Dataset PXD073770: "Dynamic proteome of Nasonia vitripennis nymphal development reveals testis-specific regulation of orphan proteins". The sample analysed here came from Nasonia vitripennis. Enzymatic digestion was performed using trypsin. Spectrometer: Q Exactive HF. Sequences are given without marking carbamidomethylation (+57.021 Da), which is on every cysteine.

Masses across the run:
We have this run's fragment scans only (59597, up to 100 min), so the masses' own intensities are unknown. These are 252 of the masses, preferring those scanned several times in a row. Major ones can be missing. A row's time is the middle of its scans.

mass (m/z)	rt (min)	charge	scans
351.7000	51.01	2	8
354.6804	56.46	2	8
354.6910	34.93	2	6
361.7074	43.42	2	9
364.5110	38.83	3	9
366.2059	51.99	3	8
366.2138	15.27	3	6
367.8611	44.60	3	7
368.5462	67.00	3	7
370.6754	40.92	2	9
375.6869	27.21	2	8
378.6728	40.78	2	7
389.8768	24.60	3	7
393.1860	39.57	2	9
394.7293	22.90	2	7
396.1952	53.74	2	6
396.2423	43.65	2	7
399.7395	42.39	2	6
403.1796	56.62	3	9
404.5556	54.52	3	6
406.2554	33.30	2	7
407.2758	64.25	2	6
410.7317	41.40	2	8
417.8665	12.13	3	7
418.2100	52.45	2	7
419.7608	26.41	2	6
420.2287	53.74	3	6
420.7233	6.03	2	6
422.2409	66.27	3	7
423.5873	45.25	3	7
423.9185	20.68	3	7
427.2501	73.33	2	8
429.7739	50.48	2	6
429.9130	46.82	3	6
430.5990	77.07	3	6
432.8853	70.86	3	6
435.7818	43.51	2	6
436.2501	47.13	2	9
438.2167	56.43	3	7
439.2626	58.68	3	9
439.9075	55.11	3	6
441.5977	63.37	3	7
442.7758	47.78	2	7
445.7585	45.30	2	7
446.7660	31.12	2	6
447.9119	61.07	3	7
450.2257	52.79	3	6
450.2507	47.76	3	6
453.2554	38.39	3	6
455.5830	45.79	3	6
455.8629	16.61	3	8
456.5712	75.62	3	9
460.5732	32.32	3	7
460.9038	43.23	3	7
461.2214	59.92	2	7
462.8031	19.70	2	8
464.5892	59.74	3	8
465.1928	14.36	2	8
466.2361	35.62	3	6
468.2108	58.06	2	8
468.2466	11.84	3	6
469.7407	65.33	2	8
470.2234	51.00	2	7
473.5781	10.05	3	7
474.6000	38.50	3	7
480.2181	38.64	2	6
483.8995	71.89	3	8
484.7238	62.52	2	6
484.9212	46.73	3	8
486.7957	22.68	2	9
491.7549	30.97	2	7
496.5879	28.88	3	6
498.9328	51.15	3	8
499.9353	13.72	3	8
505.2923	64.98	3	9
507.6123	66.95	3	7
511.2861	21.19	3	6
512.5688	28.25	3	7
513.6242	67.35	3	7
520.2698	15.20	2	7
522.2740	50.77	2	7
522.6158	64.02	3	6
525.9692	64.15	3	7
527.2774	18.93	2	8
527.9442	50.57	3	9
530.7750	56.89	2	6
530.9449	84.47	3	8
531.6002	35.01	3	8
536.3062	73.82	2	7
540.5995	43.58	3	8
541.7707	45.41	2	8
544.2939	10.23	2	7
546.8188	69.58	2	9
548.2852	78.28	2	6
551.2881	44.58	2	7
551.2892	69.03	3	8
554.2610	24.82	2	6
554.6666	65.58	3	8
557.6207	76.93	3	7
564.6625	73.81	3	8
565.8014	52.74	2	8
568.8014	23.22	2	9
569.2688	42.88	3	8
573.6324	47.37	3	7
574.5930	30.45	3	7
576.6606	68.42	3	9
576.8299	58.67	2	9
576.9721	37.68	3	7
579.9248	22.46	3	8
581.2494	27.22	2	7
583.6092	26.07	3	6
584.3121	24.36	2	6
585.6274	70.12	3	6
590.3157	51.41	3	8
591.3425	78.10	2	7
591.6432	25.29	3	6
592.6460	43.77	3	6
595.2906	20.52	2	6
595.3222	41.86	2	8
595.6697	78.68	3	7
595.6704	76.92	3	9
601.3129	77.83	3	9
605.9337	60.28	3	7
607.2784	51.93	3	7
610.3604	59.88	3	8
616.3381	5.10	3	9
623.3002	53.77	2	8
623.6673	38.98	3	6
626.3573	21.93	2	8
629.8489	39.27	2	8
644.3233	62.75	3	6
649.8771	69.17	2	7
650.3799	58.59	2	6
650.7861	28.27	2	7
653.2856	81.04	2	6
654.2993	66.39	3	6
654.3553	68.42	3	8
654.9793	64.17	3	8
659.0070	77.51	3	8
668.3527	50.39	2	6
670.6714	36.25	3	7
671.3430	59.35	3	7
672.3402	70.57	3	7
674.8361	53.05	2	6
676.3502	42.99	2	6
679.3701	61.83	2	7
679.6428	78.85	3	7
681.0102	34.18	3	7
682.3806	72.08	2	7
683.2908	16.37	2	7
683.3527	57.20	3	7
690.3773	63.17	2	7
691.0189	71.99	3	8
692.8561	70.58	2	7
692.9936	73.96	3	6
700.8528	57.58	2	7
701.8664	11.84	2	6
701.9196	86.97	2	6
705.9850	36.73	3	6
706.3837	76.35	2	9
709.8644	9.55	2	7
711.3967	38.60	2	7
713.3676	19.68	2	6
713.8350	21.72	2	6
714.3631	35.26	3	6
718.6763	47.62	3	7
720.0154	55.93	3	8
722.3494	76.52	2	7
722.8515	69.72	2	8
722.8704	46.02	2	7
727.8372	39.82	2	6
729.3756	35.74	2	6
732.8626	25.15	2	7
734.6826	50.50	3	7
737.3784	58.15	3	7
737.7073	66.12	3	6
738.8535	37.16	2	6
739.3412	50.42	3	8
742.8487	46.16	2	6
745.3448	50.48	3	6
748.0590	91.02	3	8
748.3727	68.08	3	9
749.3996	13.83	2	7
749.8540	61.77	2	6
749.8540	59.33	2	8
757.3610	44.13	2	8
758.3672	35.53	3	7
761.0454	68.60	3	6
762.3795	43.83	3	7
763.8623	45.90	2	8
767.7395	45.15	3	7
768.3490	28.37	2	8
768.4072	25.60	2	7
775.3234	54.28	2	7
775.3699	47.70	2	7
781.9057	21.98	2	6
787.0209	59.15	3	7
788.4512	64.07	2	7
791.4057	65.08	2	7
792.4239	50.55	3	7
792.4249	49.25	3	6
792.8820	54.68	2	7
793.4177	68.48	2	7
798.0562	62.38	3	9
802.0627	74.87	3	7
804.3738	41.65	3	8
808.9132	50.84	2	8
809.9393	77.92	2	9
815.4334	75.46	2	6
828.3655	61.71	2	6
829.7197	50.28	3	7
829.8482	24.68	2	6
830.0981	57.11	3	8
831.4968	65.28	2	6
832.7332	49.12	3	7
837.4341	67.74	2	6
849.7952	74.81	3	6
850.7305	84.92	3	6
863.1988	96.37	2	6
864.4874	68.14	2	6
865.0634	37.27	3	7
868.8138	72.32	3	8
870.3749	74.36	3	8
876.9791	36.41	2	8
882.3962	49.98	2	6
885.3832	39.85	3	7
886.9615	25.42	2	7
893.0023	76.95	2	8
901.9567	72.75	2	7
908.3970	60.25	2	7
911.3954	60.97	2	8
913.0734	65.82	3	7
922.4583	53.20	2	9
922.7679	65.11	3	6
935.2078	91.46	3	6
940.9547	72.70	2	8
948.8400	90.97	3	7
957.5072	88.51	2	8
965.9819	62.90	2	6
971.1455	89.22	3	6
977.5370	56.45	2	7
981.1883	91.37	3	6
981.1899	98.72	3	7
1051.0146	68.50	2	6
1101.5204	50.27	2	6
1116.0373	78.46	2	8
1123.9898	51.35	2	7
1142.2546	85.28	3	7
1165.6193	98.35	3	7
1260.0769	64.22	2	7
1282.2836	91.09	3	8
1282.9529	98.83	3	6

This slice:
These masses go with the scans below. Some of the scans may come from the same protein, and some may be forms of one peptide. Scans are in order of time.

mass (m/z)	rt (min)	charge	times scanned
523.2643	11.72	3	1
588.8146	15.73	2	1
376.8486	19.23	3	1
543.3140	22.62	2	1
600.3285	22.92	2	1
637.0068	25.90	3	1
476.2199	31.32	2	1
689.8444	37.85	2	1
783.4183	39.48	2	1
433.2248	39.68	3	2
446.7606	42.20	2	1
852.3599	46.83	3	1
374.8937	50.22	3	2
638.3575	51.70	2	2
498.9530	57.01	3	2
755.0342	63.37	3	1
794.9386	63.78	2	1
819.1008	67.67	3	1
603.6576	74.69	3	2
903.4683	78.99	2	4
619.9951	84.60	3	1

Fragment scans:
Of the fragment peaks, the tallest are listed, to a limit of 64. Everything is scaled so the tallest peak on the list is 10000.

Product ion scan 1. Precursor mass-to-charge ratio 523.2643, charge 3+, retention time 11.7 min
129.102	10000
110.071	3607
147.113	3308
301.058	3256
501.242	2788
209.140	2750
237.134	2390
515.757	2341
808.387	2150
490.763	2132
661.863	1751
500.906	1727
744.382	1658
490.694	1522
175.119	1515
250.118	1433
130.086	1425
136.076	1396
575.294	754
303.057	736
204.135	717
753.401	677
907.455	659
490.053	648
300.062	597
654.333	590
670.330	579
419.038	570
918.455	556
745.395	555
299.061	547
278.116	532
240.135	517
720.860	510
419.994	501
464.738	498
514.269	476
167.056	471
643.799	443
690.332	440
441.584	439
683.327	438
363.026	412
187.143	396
What it could be: unassigned

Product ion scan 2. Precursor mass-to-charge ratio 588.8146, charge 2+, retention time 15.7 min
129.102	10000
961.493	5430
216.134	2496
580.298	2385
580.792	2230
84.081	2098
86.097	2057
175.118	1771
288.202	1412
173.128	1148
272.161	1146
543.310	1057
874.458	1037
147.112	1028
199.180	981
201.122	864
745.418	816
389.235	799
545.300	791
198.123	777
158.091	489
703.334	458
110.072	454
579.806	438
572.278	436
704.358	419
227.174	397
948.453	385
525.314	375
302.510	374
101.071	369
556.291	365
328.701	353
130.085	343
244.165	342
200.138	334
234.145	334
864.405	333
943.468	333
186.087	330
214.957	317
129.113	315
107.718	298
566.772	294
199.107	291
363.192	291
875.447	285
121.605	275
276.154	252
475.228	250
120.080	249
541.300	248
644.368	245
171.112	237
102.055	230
What it could be:
#1 SKSETVQELR: 99%
From: Translation initiation factor eIF2B subunit alpha (100113908, A0A7M7GFG2)
Interpreted peaks: {"imm(K-NH3)": 84.081, "imm(L/I)": 86.097, "imm(Q)": 101.071, "imm(E)": 102.055, "imm(R)": 129.113, "y1-NH3+": 158.091, "y1+": 175.118, "b2-H2O+": 198.123, "b2-NH3+": 199.107, "b2+": 216.134, "y2+": 288.202, "y4+": 545.300, "p-H2O++": 579.806, "p-NH3++": 580.298, "y5+": 644.368, "y6+": 745.418, "y7+": 874.458, "y8+": 961.493}

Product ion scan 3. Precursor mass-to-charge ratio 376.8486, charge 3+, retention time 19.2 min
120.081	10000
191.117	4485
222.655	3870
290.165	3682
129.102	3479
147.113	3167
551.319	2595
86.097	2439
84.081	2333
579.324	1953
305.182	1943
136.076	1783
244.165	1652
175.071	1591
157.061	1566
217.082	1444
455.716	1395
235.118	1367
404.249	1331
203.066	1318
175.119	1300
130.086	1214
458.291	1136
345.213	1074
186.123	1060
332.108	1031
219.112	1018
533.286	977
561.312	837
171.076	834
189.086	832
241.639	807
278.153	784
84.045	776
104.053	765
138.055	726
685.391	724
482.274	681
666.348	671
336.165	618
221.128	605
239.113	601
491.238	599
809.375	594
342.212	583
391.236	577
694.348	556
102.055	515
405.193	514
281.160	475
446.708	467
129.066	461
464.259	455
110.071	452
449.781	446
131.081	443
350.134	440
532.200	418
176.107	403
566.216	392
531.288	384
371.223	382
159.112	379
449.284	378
What it could be:
#1 AFTDDPHTPK: 99%
From: Aspartate aminotransferase (100120655, A0A7M7HB28)
Interpreted peaks: {"imm(K-NH3)": 84.081, "imm(H)": 110.071, "imm(F)": 120.081, "y1-H2O+": 129.102, "y1-NH3+": 130.086, "y1+": 147.113, "internal TD-CO": 189.086, "a2+": 191.117, "internal TD": 217.082, "b2+": 219.112, "internal PH": 235.118, "internal HT": 239.113, "y4++": 241.639, "y2+": 244.165, "y5-H2O++": 281.160, "y5++": 290.165, "internal TDD": 332.108, "internal PHT": 336.165, "y3+": 345.213, "y7++": 405.193, "y8-H2O++": 446.708, "y8++": 455.716, "y4-H2O+": 464.259, "y4+": 482.274, "b5-H2O+": 532.200, "y5-H2O+": 561.312, "y5+": 579.324, "y6+": 694.348, "y7+": 809.375}

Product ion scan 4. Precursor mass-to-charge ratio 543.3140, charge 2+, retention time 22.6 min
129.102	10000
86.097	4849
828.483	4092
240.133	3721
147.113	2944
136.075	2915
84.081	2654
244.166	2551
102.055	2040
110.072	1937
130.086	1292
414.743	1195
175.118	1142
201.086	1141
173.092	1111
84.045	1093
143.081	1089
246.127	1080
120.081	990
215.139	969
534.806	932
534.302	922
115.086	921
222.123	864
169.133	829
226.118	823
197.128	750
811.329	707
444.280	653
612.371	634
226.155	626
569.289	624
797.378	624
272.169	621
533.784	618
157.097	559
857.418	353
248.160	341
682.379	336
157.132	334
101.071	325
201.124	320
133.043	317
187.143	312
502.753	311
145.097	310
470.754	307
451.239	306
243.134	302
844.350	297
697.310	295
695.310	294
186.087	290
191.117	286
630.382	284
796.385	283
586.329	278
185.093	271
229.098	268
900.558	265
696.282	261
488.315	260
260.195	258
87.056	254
What it could be:
#1 EKPTQELLK: 98%
From: Ints3-like C-terminal domain-containing protein (A0A7M7T836)
Interpreted peaks: {"imm(E-H2O)": 84.045, "imm(K-NH3)": 84.081, "imm(L/I)": 86.097, "imm(Q)": 101.071, "a1+": 102.055, "y1-H2O+": 129.102, "y1-NH3+": 130.086, "y1+": 147.113, "b2-H2O+": 240.133, "y2+": 260.195, "y7++": 414.743, "p-H2O++": 534.302, "p-NH3++": 534.806, "internal PTQEL": 569.289, "y5-H2O+": 612.371, "y5+": 630.382, "internal PTQELL": 682.379, "y7+": 828.483}

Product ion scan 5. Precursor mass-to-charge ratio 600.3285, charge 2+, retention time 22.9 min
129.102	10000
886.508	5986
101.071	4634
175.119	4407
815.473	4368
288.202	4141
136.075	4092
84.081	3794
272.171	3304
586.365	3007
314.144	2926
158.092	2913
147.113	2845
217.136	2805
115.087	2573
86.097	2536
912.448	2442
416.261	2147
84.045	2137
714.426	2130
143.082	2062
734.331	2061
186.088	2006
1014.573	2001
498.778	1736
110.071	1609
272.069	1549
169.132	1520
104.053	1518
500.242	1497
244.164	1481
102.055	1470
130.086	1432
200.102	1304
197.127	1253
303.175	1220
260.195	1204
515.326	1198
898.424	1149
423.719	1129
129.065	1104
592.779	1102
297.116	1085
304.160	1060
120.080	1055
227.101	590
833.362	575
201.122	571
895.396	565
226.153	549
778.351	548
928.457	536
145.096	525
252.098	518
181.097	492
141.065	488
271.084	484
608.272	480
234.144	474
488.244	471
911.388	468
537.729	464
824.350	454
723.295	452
What it could be:
#1 NAQATQAVIQR: 99%
From: Protein phosphatase 1 regulatory subunit 12B (A0A7M7T9H6)
Interpreted peaks: {"imm(Q-NH3)": 84.045, "imm(L/I)": 86.097, "imm(Q)": 101.071, "a2+": 158.092, "y1+": 175.119, "b2+": 186.088, "b3-NH3+": 297.116, "y2+": 303.175, "b3+": 314.144, "y3+": 416.261, "y9-H2O++": 498.778, "y4+": 515.326, "y5+": 586.365, "y6+": 714.426, "y7+": 815.473, "y8+": 886.508, "y9+": 1014.573}

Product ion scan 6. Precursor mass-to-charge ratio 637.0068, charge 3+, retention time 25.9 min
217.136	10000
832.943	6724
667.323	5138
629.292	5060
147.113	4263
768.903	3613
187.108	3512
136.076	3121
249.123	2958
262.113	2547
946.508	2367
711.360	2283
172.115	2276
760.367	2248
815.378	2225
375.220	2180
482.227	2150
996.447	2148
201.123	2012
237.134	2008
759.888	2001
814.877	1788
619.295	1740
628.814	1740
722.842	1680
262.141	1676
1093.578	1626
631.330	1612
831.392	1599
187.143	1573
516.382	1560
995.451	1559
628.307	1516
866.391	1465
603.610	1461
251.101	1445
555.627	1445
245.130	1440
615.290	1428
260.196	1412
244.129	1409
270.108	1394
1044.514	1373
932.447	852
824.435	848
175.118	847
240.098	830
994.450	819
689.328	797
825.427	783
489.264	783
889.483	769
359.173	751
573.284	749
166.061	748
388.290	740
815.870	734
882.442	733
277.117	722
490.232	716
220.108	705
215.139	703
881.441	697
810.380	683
What it could be: unknown

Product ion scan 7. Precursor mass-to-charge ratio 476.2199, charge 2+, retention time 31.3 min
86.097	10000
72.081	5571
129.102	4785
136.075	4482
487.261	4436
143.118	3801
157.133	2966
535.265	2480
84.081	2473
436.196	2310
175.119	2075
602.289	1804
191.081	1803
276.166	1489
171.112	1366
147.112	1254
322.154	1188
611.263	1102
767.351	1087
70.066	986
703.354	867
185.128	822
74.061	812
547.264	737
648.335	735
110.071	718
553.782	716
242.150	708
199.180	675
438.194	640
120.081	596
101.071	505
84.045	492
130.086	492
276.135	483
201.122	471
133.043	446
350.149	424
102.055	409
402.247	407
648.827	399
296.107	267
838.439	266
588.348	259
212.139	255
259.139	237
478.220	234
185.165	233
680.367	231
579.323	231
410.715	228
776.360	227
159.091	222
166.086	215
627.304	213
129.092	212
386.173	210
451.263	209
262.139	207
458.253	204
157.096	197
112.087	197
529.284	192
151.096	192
What it could be:
#1 YWDPNTR: 95%
From: Aspartate aminotransferase (100120655, A0A7M7HB28)
Interpreted peaks: {"imm(P)": 70.066, "imm(T)": 74.061, "imm(R-NH3)": 112.087, "imm(Y)": 136.075, "imm(W)": 159.091, "y1+": 175.119, "y2-NH3+": 259.139, "y2+": 276.166, "a2+": 322.154, "b2+": 350.149, "y6-NH3++": 386.173, "y4+": 487.261, "y5+": 602.289}

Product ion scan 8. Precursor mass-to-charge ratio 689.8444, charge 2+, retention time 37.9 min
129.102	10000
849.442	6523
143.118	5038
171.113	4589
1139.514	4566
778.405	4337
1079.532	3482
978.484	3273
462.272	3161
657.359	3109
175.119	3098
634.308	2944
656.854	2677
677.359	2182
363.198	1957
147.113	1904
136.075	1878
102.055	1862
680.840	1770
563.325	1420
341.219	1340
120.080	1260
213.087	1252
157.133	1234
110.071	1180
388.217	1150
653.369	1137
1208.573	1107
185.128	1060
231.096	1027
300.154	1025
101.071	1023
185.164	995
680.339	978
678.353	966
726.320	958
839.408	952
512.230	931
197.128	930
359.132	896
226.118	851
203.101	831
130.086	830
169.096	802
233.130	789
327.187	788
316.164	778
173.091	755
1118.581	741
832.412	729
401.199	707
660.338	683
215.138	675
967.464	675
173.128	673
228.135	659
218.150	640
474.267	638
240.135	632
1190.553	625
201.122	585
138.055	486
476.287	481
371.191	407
What it could be:
#1 GLETEATNSISTR: 99%
From: Protein phosphatase 1 regulatory subunit 12B (A0A7M7T9H6)
Interpreted peaks: {"imm(E)": 102.055, "a2+": 143.118, "b2+": 171.113, "internal AT": 173.091, "internal SI-CO": 173.128, "y1+": 175.119, "internal SI": 201.122, "internal ET-CO": 203.101, "internal ET-H2O": 213.087, "internal ET": 231.096, "b3+": 300.154, "y3+": 363.198, "b4+": 401.199, "y4+": 476.287, "b5-H2O+": 512.230, "y6+": 677.359, "p-H2O++": 680.840, "y7+": 778.405, "y8-NH3+": 832.412, "y8+": 849.442, "y9+": 978.484, "y10+": 1079.532, "y11-H2O+": 1190.553, "y11+": 1208.573}

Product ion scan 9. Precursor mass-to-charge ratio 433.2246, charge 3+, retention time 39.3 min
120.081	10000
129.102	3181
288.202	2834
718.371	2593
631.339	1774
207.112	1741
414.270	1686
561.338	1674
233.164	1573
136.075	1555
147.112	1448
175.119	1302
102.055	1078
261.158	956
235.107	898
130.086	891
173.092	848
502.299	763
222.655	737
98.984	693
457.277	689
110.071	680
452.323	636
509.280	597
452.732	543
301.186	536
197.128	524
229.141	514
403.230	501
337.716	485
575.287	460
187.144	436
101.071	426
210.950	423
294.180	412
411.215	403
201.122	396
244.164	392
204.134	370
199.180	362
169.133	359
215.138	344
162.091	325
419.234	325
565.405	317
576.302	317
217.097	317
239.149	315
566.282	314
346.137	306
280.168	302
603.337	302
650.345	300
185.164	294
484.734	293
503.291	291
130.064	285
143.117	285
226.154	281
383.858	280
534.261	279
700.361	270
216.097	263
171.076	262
What it could be: not identified

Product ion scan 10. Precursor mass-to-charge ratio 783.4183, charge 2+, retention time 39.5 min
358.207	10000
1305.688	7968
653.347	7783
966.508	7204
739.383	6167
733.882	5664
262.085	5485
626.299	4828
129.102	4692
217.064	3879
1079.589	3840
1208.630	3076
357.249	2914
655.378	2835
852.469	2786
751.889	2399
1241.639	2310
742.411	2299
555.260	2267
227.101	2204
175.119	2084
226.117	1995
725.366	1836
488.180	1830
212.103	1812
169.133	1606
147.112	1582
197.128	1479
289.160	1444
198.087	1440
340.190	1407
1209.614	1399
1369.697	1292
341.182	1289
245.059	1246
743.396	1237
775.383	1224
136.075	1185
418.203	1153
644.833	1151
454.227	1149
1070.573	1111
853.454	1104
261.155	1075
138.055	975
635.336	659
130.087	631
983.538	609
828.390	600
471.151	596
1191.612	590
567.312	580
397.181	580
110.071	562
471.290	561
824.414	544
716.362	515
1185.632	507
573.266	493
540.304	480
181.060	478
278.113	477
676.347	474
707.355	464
What it could be:
#1 VPQGNSLQSPSLPNK: 99%
From: Protein phosphatase 1 regulatory subunit 12B (A0A7M7T9H6)
Interpreted peaks: {"y1-H2O+": 129.102, "y1-NH3+": 130.087, "y1+": 147.112, "a2+": 169.133, "b2+": 197.128, "internal PN": 212.103, "internal PQ": 226.117, "y2+": 261.155, "y3-NH3+": 341.182, "y3+": 358.207, "internal PQGN": 397.181, "y4+": 471.290, "y5-H2O+": 540.304, "y6+": 655.378, "y13-H2O++": 676.347, "y14-NH3++": 725.366, "y14++": 733.882, "y7+": 742.411, "b8+": 824.414, "y8-H2O+": 852.469, "y8-NH3+": 853.454, "y9-NH3+": 966.508, "y9+": 983.538, "y10+": 1070.573, "b12-NH3+": 1191.612, "b12+": 1208.630, "y12+": 1241.639, "b13+": 1305.688, "y13+": 1369.697}
Likely interfering peptide: M[+15.9949]NPEINIIAHENR (2+, m/z 783.89): y1+ 175.119, b2+ 262.085, y2+ 289.160, y3+ 418.203, b4+ 488.180, y4+ 555.260, y5+ 626.299, y6+ 739.383, b7+ 828.390, y9+ 1079.589

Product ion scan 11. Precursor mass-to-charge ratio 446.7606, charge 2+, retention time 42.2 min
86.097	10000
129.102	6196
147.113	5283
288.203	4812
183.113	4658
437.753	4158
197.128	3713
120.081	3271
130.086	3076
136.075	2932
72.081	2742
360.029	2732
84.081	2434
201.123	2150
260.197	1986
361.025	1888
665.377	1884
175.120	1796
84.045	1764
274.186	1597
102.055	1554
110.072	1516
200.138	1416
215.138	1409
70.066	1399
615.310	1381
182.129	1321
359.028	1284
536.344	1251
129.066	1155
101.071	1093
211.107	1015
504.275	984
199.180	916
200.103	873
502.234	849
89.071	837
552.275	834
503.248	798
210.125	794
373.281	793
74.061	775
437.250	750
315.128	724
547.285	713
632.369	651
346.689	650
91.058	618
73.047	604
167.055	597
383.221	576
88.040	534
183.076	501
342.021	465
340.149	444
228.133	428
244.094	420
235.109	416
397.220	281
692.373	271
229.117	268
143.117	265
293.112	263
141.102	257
What it could be:
#1 QVEYLIK: 99%
From: Aspartate aminotransferase (100120655, A0A7M7HB28)
Interpreted peaks: {"imm(V)": 72.081, "imm(E-H2O)": 84.045, "imm(K-NH3)": 84.081, "imm(L/I)": 86.097, "a1+": 101.071, "imm(E)": 102.055, "y1-H2O+": 129.102, "y1-NH3+": 130.086, "imm(Y)": 136.075, "y1+": 147.113, "a2+": 200.138, "b2-H2O+": 210.125, "b2-NH3+": 211.107, "b2+": 228.133, "y2+": 260.197, "b3-NH3+": 340.149, "y3+": 373.281, "p-H2O++": 437.753, "b4-H2O+": 502.234, "y4+": 536.344, "b5-H2O+": 615.310}

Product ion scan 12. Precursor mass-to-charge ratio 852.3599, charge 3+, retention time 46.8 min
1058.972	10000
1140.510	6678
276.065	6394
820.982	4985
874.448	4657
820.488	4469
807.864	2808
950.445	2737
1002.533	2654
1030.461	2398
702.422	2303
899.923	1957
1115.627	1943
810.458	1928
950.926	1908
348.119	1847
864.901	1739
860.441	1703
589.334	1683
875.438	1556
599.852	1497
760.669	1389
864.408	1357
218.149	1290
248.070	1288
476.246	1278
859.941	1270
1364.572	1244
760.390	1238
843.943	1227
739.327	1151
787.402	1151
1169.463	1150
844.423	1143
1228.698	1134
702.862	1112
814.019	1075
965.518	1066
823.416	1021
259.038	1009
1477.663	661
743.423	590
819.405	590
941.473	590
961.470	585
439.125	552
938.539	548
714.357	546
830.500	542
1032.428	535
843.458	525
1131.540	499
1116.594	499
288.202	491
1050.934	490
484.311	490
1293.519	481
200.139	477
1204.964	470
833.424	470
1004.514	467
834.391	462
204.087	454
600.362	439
What it could be:
#1 DCYGCTALHLACEEDRQEEAK: 99%
From: 26S proteasome non-ATPase regulatory subunit 10 (100123841, A0A7M7GCR7)
Interpreted peaks: {"y2-H2O+": 200.139, "y2+": 218.149, "a2+": 248.070, "b2+": 276.065, "b3+": 439.125, "y12++": 739.327, "y6+": 760.390, "y19+++": 760.669, "y13++": 807.864, "y20+++": 814.019, "y14++": 864.408, "y7+": 875.438, "y15++": 899.923, "y16++": 950.445, "y17++": 1030.461, "y18++": 1058.972, "y19++": 1140.510, "b19++": 1169.463, "b20++": 1204.964, "y10+": 1293.519, "y11+": 1364.572, "y12+": 1477.663}

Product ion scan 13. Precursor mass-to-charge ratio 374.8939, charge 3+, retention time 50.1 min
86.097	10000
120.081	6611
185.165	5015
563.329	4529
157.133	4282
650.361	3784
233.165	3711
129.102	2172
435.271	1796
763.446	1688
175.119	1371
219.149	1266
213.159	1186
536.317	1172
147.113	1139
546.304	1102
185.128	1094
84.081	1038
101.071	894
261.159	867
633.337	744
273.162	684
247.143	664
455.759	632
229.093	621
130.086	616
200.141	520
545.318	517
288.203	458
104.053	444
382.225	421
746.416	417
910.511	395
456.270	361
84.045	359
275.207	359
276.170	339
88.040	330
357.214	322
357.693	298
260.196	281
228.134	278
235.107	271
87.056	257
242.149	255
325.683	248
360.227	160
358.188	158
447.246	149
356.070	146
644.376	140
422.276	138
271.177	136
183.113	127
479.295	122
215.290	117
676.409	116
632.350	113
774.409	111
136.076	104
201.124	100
What it could be:
#1 LVFLNGGFKK: 99%
From: Aspartate aminotransferase (100120655, A0A7M7HB28)
Interpreted peaks: {"imm(K-NH3)": 84.081, "imm(L/I)": 86.097, "imm(N)": 87.056, "imm(F)": 120.081, "y1-H2O+": 129.102, "y1-NH3+": 130.086, "y1+": 147.113, "a2+": 185.165, "internal LN-CO": 200.141, "b2+": 213.159, "internal VF-CO": 219.149, "internal LN": 228.134, "internal NGG": 229.093, "internal FL-CO": 233.165, "internal VF": 247.143, "internal FL": 261.159, "y2+": 275.207, "internal FK": 276.170, "y6++": 325.683, "b3+": 360.227, "y7++": 382.225, "y3+": 422.276, "y8-NH3++": 447.246, "y8++": 455.759, "y4+": 479.295, "y5+": 536.317, "y6-NH3+": 633.337, "b6+": 644.376, "y6+": 650.361, "y7-NH3+": 746.416, "y7+": 763.446, "y8+": 910.511}

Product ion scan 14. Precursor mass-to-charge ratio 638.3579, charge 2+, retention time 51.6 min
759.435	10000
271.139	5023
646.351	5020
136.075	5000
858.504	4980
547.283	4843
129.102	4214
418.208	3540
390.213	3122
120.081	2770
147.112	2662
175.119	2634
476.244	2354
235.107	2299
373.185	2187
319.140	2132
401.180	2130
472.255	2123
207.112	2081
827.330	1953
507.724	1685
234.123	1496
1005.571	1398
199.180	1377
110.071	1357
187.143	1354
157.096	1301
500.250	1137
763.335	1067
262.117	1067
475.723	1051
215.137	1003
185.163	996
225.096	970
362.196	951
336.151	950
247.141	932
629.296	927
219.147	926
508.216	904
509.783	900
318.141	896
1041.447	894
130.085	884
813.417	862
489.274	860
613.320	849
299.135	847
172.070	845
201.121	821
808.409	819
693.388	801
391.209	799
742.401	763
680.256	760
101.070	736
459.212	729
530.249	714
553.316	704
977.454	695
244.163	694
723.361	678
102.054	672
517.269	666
What it could be:
#1 VGNFVLVANNTK: 99%
From: Aspartate aminotransferase (100120655, A0A7M7HB28)
Interpreted peaks: {"imm(F)": 120.081, "a2+": 129.102, "y1-NH3+": 130.085, "y1+": 147.112, "b2+": 157.096, "internal GN": 172.070, "internal NF-CO": 234.123, "internal NF": 262.117, "b3+": 271.139, "internal GNF": 319.140, "a4+": 390.213, "b4-NH3+": 401.180, "b4+": 418.208, "y4+": 476.244, "b5-NH3+": 500.250, "y5+": 547.283, "y6+": 646.351, "y7-NH3+": 742.401, "y7+": 759.435, "y8+": 858.504, "y9+": 1005.571}

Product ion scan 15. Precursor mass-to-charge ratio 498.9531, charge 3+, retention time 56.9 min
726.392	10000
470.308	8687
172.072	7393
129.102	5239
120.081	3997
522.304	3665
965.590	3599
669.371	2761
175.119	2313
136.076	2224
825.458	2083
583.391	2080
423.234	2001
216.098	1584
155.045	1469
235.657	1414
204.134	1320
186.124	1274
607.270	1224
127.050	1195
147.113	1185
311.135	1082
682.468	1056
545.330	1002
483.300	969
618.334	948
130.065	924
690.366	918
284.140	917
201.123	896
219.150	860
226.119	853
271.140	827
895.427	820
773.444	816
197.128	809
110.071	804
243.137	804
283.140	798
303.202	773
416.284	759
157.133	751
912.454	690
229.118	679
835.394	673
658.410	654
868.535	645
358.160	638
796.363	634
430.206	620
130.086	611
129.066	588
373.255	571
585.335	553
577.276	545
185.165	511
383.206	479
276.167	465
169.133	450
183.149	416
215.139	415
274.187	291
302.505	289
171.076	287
What it could be:
#1 TNEGKPWVLPVVR: 99%
From: Aspartate aminotransferase (100120655, A0A7M7HB28)
Interpreted peaks: {"y1+": 175.119, "b2+": 216.098, "y4++": 235.657, "y2+": 274.187, "y3+": 373.255, "internal PWV": 383.206, "y4+": 470.308, "y8++": 483.300, "y5+": 583.391, "b7-NH3+": 796.363, "y7+": 868.535, "b8-NH3+": 895.427, "b8+": 912.454, "y8+": 965.590}

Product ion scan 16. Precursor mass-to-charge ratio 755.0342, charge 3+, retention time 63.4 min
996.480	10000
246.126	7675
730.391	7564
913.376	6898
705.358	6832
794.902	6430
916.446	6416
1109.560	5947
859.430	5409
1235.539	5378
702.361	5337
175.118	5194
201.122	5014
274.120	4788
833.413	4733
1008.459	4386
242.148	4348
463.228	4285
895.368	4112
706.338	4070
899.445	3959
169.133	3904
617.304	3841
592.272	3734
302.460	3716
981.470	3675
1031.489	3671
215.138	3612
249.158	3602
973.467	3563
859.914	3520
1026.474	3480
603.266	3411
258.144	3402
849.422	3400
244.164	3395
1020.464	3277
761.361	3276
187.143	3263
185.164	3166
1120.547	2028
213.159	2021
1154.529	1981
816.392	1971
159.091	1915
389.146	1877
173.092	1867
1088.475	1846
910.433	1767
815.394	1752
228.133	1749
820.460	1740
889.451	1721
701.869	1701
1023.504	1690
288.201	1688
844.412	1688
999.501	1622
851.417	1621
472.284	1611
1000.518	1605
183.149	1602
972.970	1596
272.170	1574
What it could be:
#1 QHCISASELQLYQLEGMQK: 99%
From: Ints3-like C-terminal domain-containing protein (A0A7M7T836)
Interpreted peaks: {"y2-NH3+": 258.144, "y4+": 463.228, "y5+": 592.272, "y6+": 705.358, "y7-H2O+": 815.394, "y7-NH3+": 816.392, "y7+": 833.413, "b8-H2O+": 895.368, "b8+": 913.376, "y8+": 996.480, "y17++": 999.501, "b9-H2O+": 1008.459, "b9+": 1026.474, "y9+": 1109.560, "b10+": 1154.529}

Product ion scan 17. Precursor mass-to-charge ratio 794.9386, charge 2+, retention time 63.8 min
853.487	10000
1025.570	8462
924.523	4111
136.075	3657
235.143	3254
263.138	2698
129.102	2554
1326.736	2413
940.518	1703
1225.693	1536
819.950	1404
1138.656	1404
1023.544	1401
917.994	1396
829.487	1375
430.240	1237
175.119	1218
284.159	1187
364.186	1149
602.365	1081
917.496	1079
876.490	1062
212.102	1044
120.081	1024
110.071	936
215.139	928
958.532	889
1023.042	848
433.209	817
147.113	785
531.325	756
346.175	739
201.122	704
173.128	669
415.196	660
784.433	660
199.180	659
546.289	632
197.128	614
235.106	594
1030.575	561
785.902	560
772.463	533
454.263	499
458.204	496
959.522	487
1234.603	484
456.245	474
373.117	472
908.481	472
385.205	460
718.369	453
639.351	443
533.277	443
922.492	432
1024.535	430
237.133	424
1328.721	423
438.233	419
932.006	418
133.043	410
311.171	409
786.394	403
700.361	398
What it could be:
#1 YVTSLTAPINVGPTR: 99%
From: N-acetylneuraminate lyase (100124084, A0A7M7QZU3)
Interpreted peaks: {"imm(Y)": 136.075, "internal VT-CO": 173.128, "y1+": 175.119, "internal LT-H2O": 197.128, "internal VT": 201.122, "internal LT": 215.139, "a2+": 235.143, "b2+": 263.138, "b3-H2O+": 346.175, "b3+": 364.186, "y4+": 430.240, "b4-H2O+": 433.209, "b5-H2O+": 546.289, "b7-H2O+": 718.369, "y8+": 853.487, "y9+": 924.523, "y10+": 1025.570, "y11+": 1138.656, "y12+": 1225.693, "y13+": 1326.736}

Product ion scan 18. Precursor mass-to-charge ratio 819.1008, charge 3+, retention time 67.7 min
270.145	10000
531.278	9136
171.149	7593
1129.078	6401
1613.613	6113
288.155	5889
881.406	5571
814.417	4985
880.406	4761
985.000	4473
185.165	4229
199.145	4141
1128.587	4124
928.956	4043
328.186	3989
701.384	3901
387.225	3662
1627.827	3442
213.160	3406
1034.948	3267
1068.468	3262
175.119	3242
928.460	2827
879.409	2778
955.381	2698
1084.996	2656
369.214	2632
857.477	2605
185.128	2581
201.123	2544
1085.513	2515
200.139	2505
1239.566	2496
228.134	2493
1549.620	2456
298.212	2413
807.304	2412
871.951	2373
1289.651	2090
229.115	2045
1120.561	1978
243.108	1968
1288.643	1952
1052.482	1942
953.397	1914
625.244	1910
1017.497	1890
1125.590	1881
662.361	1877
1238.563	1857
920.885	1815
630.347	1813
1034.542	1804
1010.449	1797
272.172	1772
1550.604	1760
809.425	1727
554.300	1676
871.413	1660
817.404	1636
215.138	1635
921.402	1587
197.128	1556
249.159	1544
What it could be:
#1 VVSTVLNNPELYEQWKEHIR with an M+1 precursor: 90%
From: Aspartate aminotransferase (100120655, A0A7M7HB28)
Interpreted peaks: {"a2+": 171.149, "y1+": 175.119, "b2+": 199.145, "internal VST-H2O": 270.145, "internal VST": 288.155, "b4-H2O+": 369.214, "b4+": 387.225, "y4+": 554.300, "y12++": 814.417, "y14++": 928.460, "y14++ M+1": 928.956, "y15++": 985.000, "y16++": 1034.542, "y8+": 1125.590, "y18++": 1128.587, "y9+": 1288.643, "y9+ M+1": 1289.651, "y12+": 1627.827}

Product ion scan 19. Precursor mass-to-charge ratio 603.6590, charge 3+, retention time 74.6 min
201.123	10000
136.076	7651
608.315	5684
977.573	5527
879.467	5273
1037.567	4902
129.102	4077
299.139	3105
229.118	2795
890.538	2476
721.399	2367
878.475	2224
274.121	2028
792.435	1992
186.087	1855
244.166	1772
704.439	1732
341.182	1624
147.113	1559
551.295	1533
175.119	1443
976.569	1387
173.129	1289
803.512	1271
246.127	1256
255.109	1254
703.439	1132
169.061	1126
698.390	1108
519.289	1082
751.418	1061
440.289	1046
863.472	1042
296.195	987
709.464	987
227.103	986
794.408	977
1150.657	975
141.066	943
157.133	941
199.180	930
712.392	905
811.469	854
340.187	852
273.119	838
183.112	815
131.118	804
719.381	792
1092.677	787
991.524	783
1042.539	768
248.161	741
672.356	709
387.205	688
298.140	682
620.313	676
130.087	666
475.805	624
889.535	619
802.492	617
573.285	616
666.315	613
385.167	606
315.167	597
What it could be:
#1 ANSILCLPELYYKPK: 99%
From: N-acetylneuraminate lyase (100124084, A0A7M7QZU3)
Interpreted peaks: {"y1-H2O+": 129.102, "y1-NH3+": 130.087, "imm(Y)": 136.076, "y1+": 147.113, "b2-NH3+": 169.061, "b2+": 186.087, "y2+": 244.166, "b3-H2O+": 255.109, "b3+": 273.119, "internal NSI": 315.167, "internal LPE": 340.187, "y5-NH3++": 341.182, "internal ILC": 387.205, "y8++": 519.289, "internal PELYY": 666.315, "y5+": 698.390, "y11++": 712.392, "internal PELYYK": 794.408, "y6+": 811.469, "y8+": 1037.567, "y9+": 1150.657}

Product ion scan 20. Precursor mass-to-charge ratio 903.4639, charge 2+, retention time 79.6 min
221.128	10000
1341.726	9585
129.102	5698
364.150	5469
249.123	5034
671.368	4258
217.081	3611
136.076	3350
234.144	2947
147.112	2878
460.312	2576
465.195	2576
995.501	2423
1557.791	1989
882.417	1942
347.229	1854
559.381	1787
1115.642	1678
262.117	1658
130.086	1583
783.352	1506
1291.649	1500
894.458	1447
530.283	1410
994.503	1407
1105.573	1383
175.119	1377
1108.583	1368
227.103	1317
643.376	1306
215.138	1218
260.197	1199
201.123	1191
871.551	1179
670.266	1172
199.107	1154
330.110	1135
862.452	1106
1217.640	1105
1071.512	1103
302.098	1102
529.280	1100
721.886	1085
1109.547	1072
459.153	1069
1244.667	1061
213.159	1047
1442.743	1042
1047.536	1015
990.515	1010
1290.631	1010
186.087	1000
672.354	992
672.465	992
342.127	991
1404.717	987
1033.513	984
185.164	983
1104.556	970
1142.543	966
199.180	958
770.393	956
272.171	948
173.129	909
What it could be:
#1 TFDTPEDEAQIVLLSK: 99%
From: N-acetylneuraminate lyase (100124084, A0A7M7QZU3)
Interpreted peaks: {"y1-H2O+": 129.102, "y1-NH3+": 130.086, "y1+": 147.112, "internal LS-CO": 173.129, "internal IV-CO": 185.164, "internal TP": 199.107, "internal LS": 201.123, "internal IV": 213.159, "internal DT": 217.081, "a2+": 221.128, "internal PE": 227.103, "y2+": 234.144, "b2+": 249.123, "internal PED": 342.127, "y3+": 347.229, "b3+": 364.150, "y4+": 460.312, "b4+": 465.195, "y5+": 559.381, "internal PEDEAQ": 670.266, "y12++": 671.368, "y6+": 672.465, "y13++": 721.886, "y14-H2O++": 770.393, "y8+": 871.551, "p-H2O++": 894.458, "y11+": 1244.667, "y12+": 1341.726, "y14+": 1557.791}

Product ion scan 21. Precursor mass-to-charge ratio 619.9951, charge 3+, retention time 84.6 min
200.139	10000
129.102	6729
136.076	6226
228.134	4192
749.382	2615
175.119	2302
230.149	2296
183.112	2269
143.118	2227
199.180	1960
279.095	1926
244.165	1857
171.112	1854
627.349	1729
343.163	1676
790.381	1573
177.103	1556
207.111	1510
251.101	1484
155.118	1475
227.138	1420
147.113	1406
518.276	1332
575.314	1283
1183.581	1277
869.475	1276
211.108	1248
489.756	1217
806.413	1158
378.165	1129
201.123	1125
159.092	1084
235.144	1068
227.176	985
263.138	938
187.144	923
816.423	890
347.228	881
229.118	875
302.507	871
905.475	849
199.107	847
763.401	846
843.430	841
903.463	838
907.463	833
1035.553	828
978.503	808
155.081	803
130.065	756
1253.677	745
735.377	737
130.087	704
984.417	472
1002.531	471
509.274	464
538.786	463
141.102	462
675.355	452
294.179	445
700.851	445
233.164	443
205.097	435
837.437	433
What it could be:
#1 NLDYVAEAIHNAVTKLS: 90%
From: Aspartate aminotransferase (100120655, A0A7M7HB28)
Interpreted peaks: {"imm(Y)": 136.076, "a2+": 200.139, "y2-H2O+": 201.123, "b2-NH3+": 211.108, "b2+": 228.134, "b3+": 343.163, "y3+": 347.228, "internal DYV": 378.165, "y12++": 627.349, "y8+": 869.475, "y12+": 1253.677}

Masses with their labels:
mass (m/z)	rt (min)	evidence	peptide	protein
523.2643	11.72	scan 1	unknown	-
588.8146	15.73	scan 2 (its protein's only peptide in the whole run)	SKSETVQELR	Translation initiation factor eIF2B subunit alpha (A0A7M7GFG2) (rests on one peptide)
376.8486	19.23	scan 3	AFTDDPHTPK	Aspartate aminotransferase (A0A7M7HB28)
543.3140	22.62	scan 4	EKPTQELLK	Ints3-like C-terminal domain-containing protein (A0A7M7T836)
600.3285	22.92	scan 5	NAQATQAVIQR	Protein phosphatase 1 regulatory subunit 12B (A0A7M7T9H6)
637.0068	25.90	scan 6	unknown	-
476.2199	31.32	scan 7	YWDPNTR	Aspartate aminotransferase (A0A7M7HB28)
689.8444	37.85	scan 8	GLETEATNSISTR	Protein phosphatase 1 regulatory subunit 12B (A0A7M7T9H6)
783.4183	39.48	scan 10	VPQGNSLQSPSLPNK	Protein phosphatase 1 regulatory subunit 12B (A0A7M7T9H6)
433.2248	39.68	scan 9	unknown	-
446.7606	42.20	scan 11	QVEYLIK	Aspartate aminotransferase (A0A7M7HB28)
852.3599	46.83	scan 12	DCYGCTALHLACEEDRQEEAK	26S proteasome non-ATPase regulatory subunit 10 (A0A7M7GCR7)
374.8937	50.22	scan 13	LVFLNGGFKK	Aspartate aminotransferase (A0A7M7HB28)
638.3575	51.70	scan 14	VGNFVLVANNTK	Aspartate aminotransferase (A0A7M7HB28)
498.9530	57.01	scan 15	TNEGKPWVLPVVR	Aspartate aminotransferase (A0A7M7HB28)
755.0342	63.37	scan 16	QHCISASELQLYQLEGMQK	Ints3-like C-terminal domain-containing protein (A0A7M7T836)
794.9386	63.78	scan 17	YVTSLTAPINVGPTR	N-acetylneuraminate lyase (A0A7M7QZU3)
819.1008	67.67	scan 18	VVSTVLNNPELYEQWKEHIR with an M+1 precursor	Aspartate aminotransferase (A0A7M7HB28)
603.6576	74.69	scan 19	ANSILCLPELYYKPK	N-acetylneuraminate lyase (A0A7M7QZU3)
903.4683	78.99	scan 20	TFDTPEDEAQIVLLSK	N-acetylneuraminate lyase (A0A7M7QZU3)
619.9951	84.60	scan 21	NLDYVAEAIHNAVTKLS	Aspartate aminotransferase (A0A7M7HB28)

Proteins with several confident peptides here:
- Scans 3, 7, 11, 13, 14, 15, 18 and 21: 8 peptides of Aspartate aminotransferase (100120655, A0A7M7HB28). These scans cover residues 22-31, 41-53, 139-148, 154-160, 261-272, 299-318, 363-369 and 390-406 of its 406 residues.
- Scans 4 and 16: 2 peptides of Ints3-like C-terminal domain-containing protein (A0A7M7T836). These scans cover residues 114-122 and 199-217 of its 329 residues.
- Scans 5, 8 and 10: 3 peptides of Protein phosphatase 1 regulatory subunit 12B (A0A7M7T9H6). These scans cover residues 466-478, 574-588 and 898-908 of its 1089 residues.
- Scans 17, 19 and 20: 3 peptides of N-acetylneuraminate lyase (100124084, A0A7M7QZU3). These scans cover residues 107-121, 271-285 and 290-305 of its 310 residues.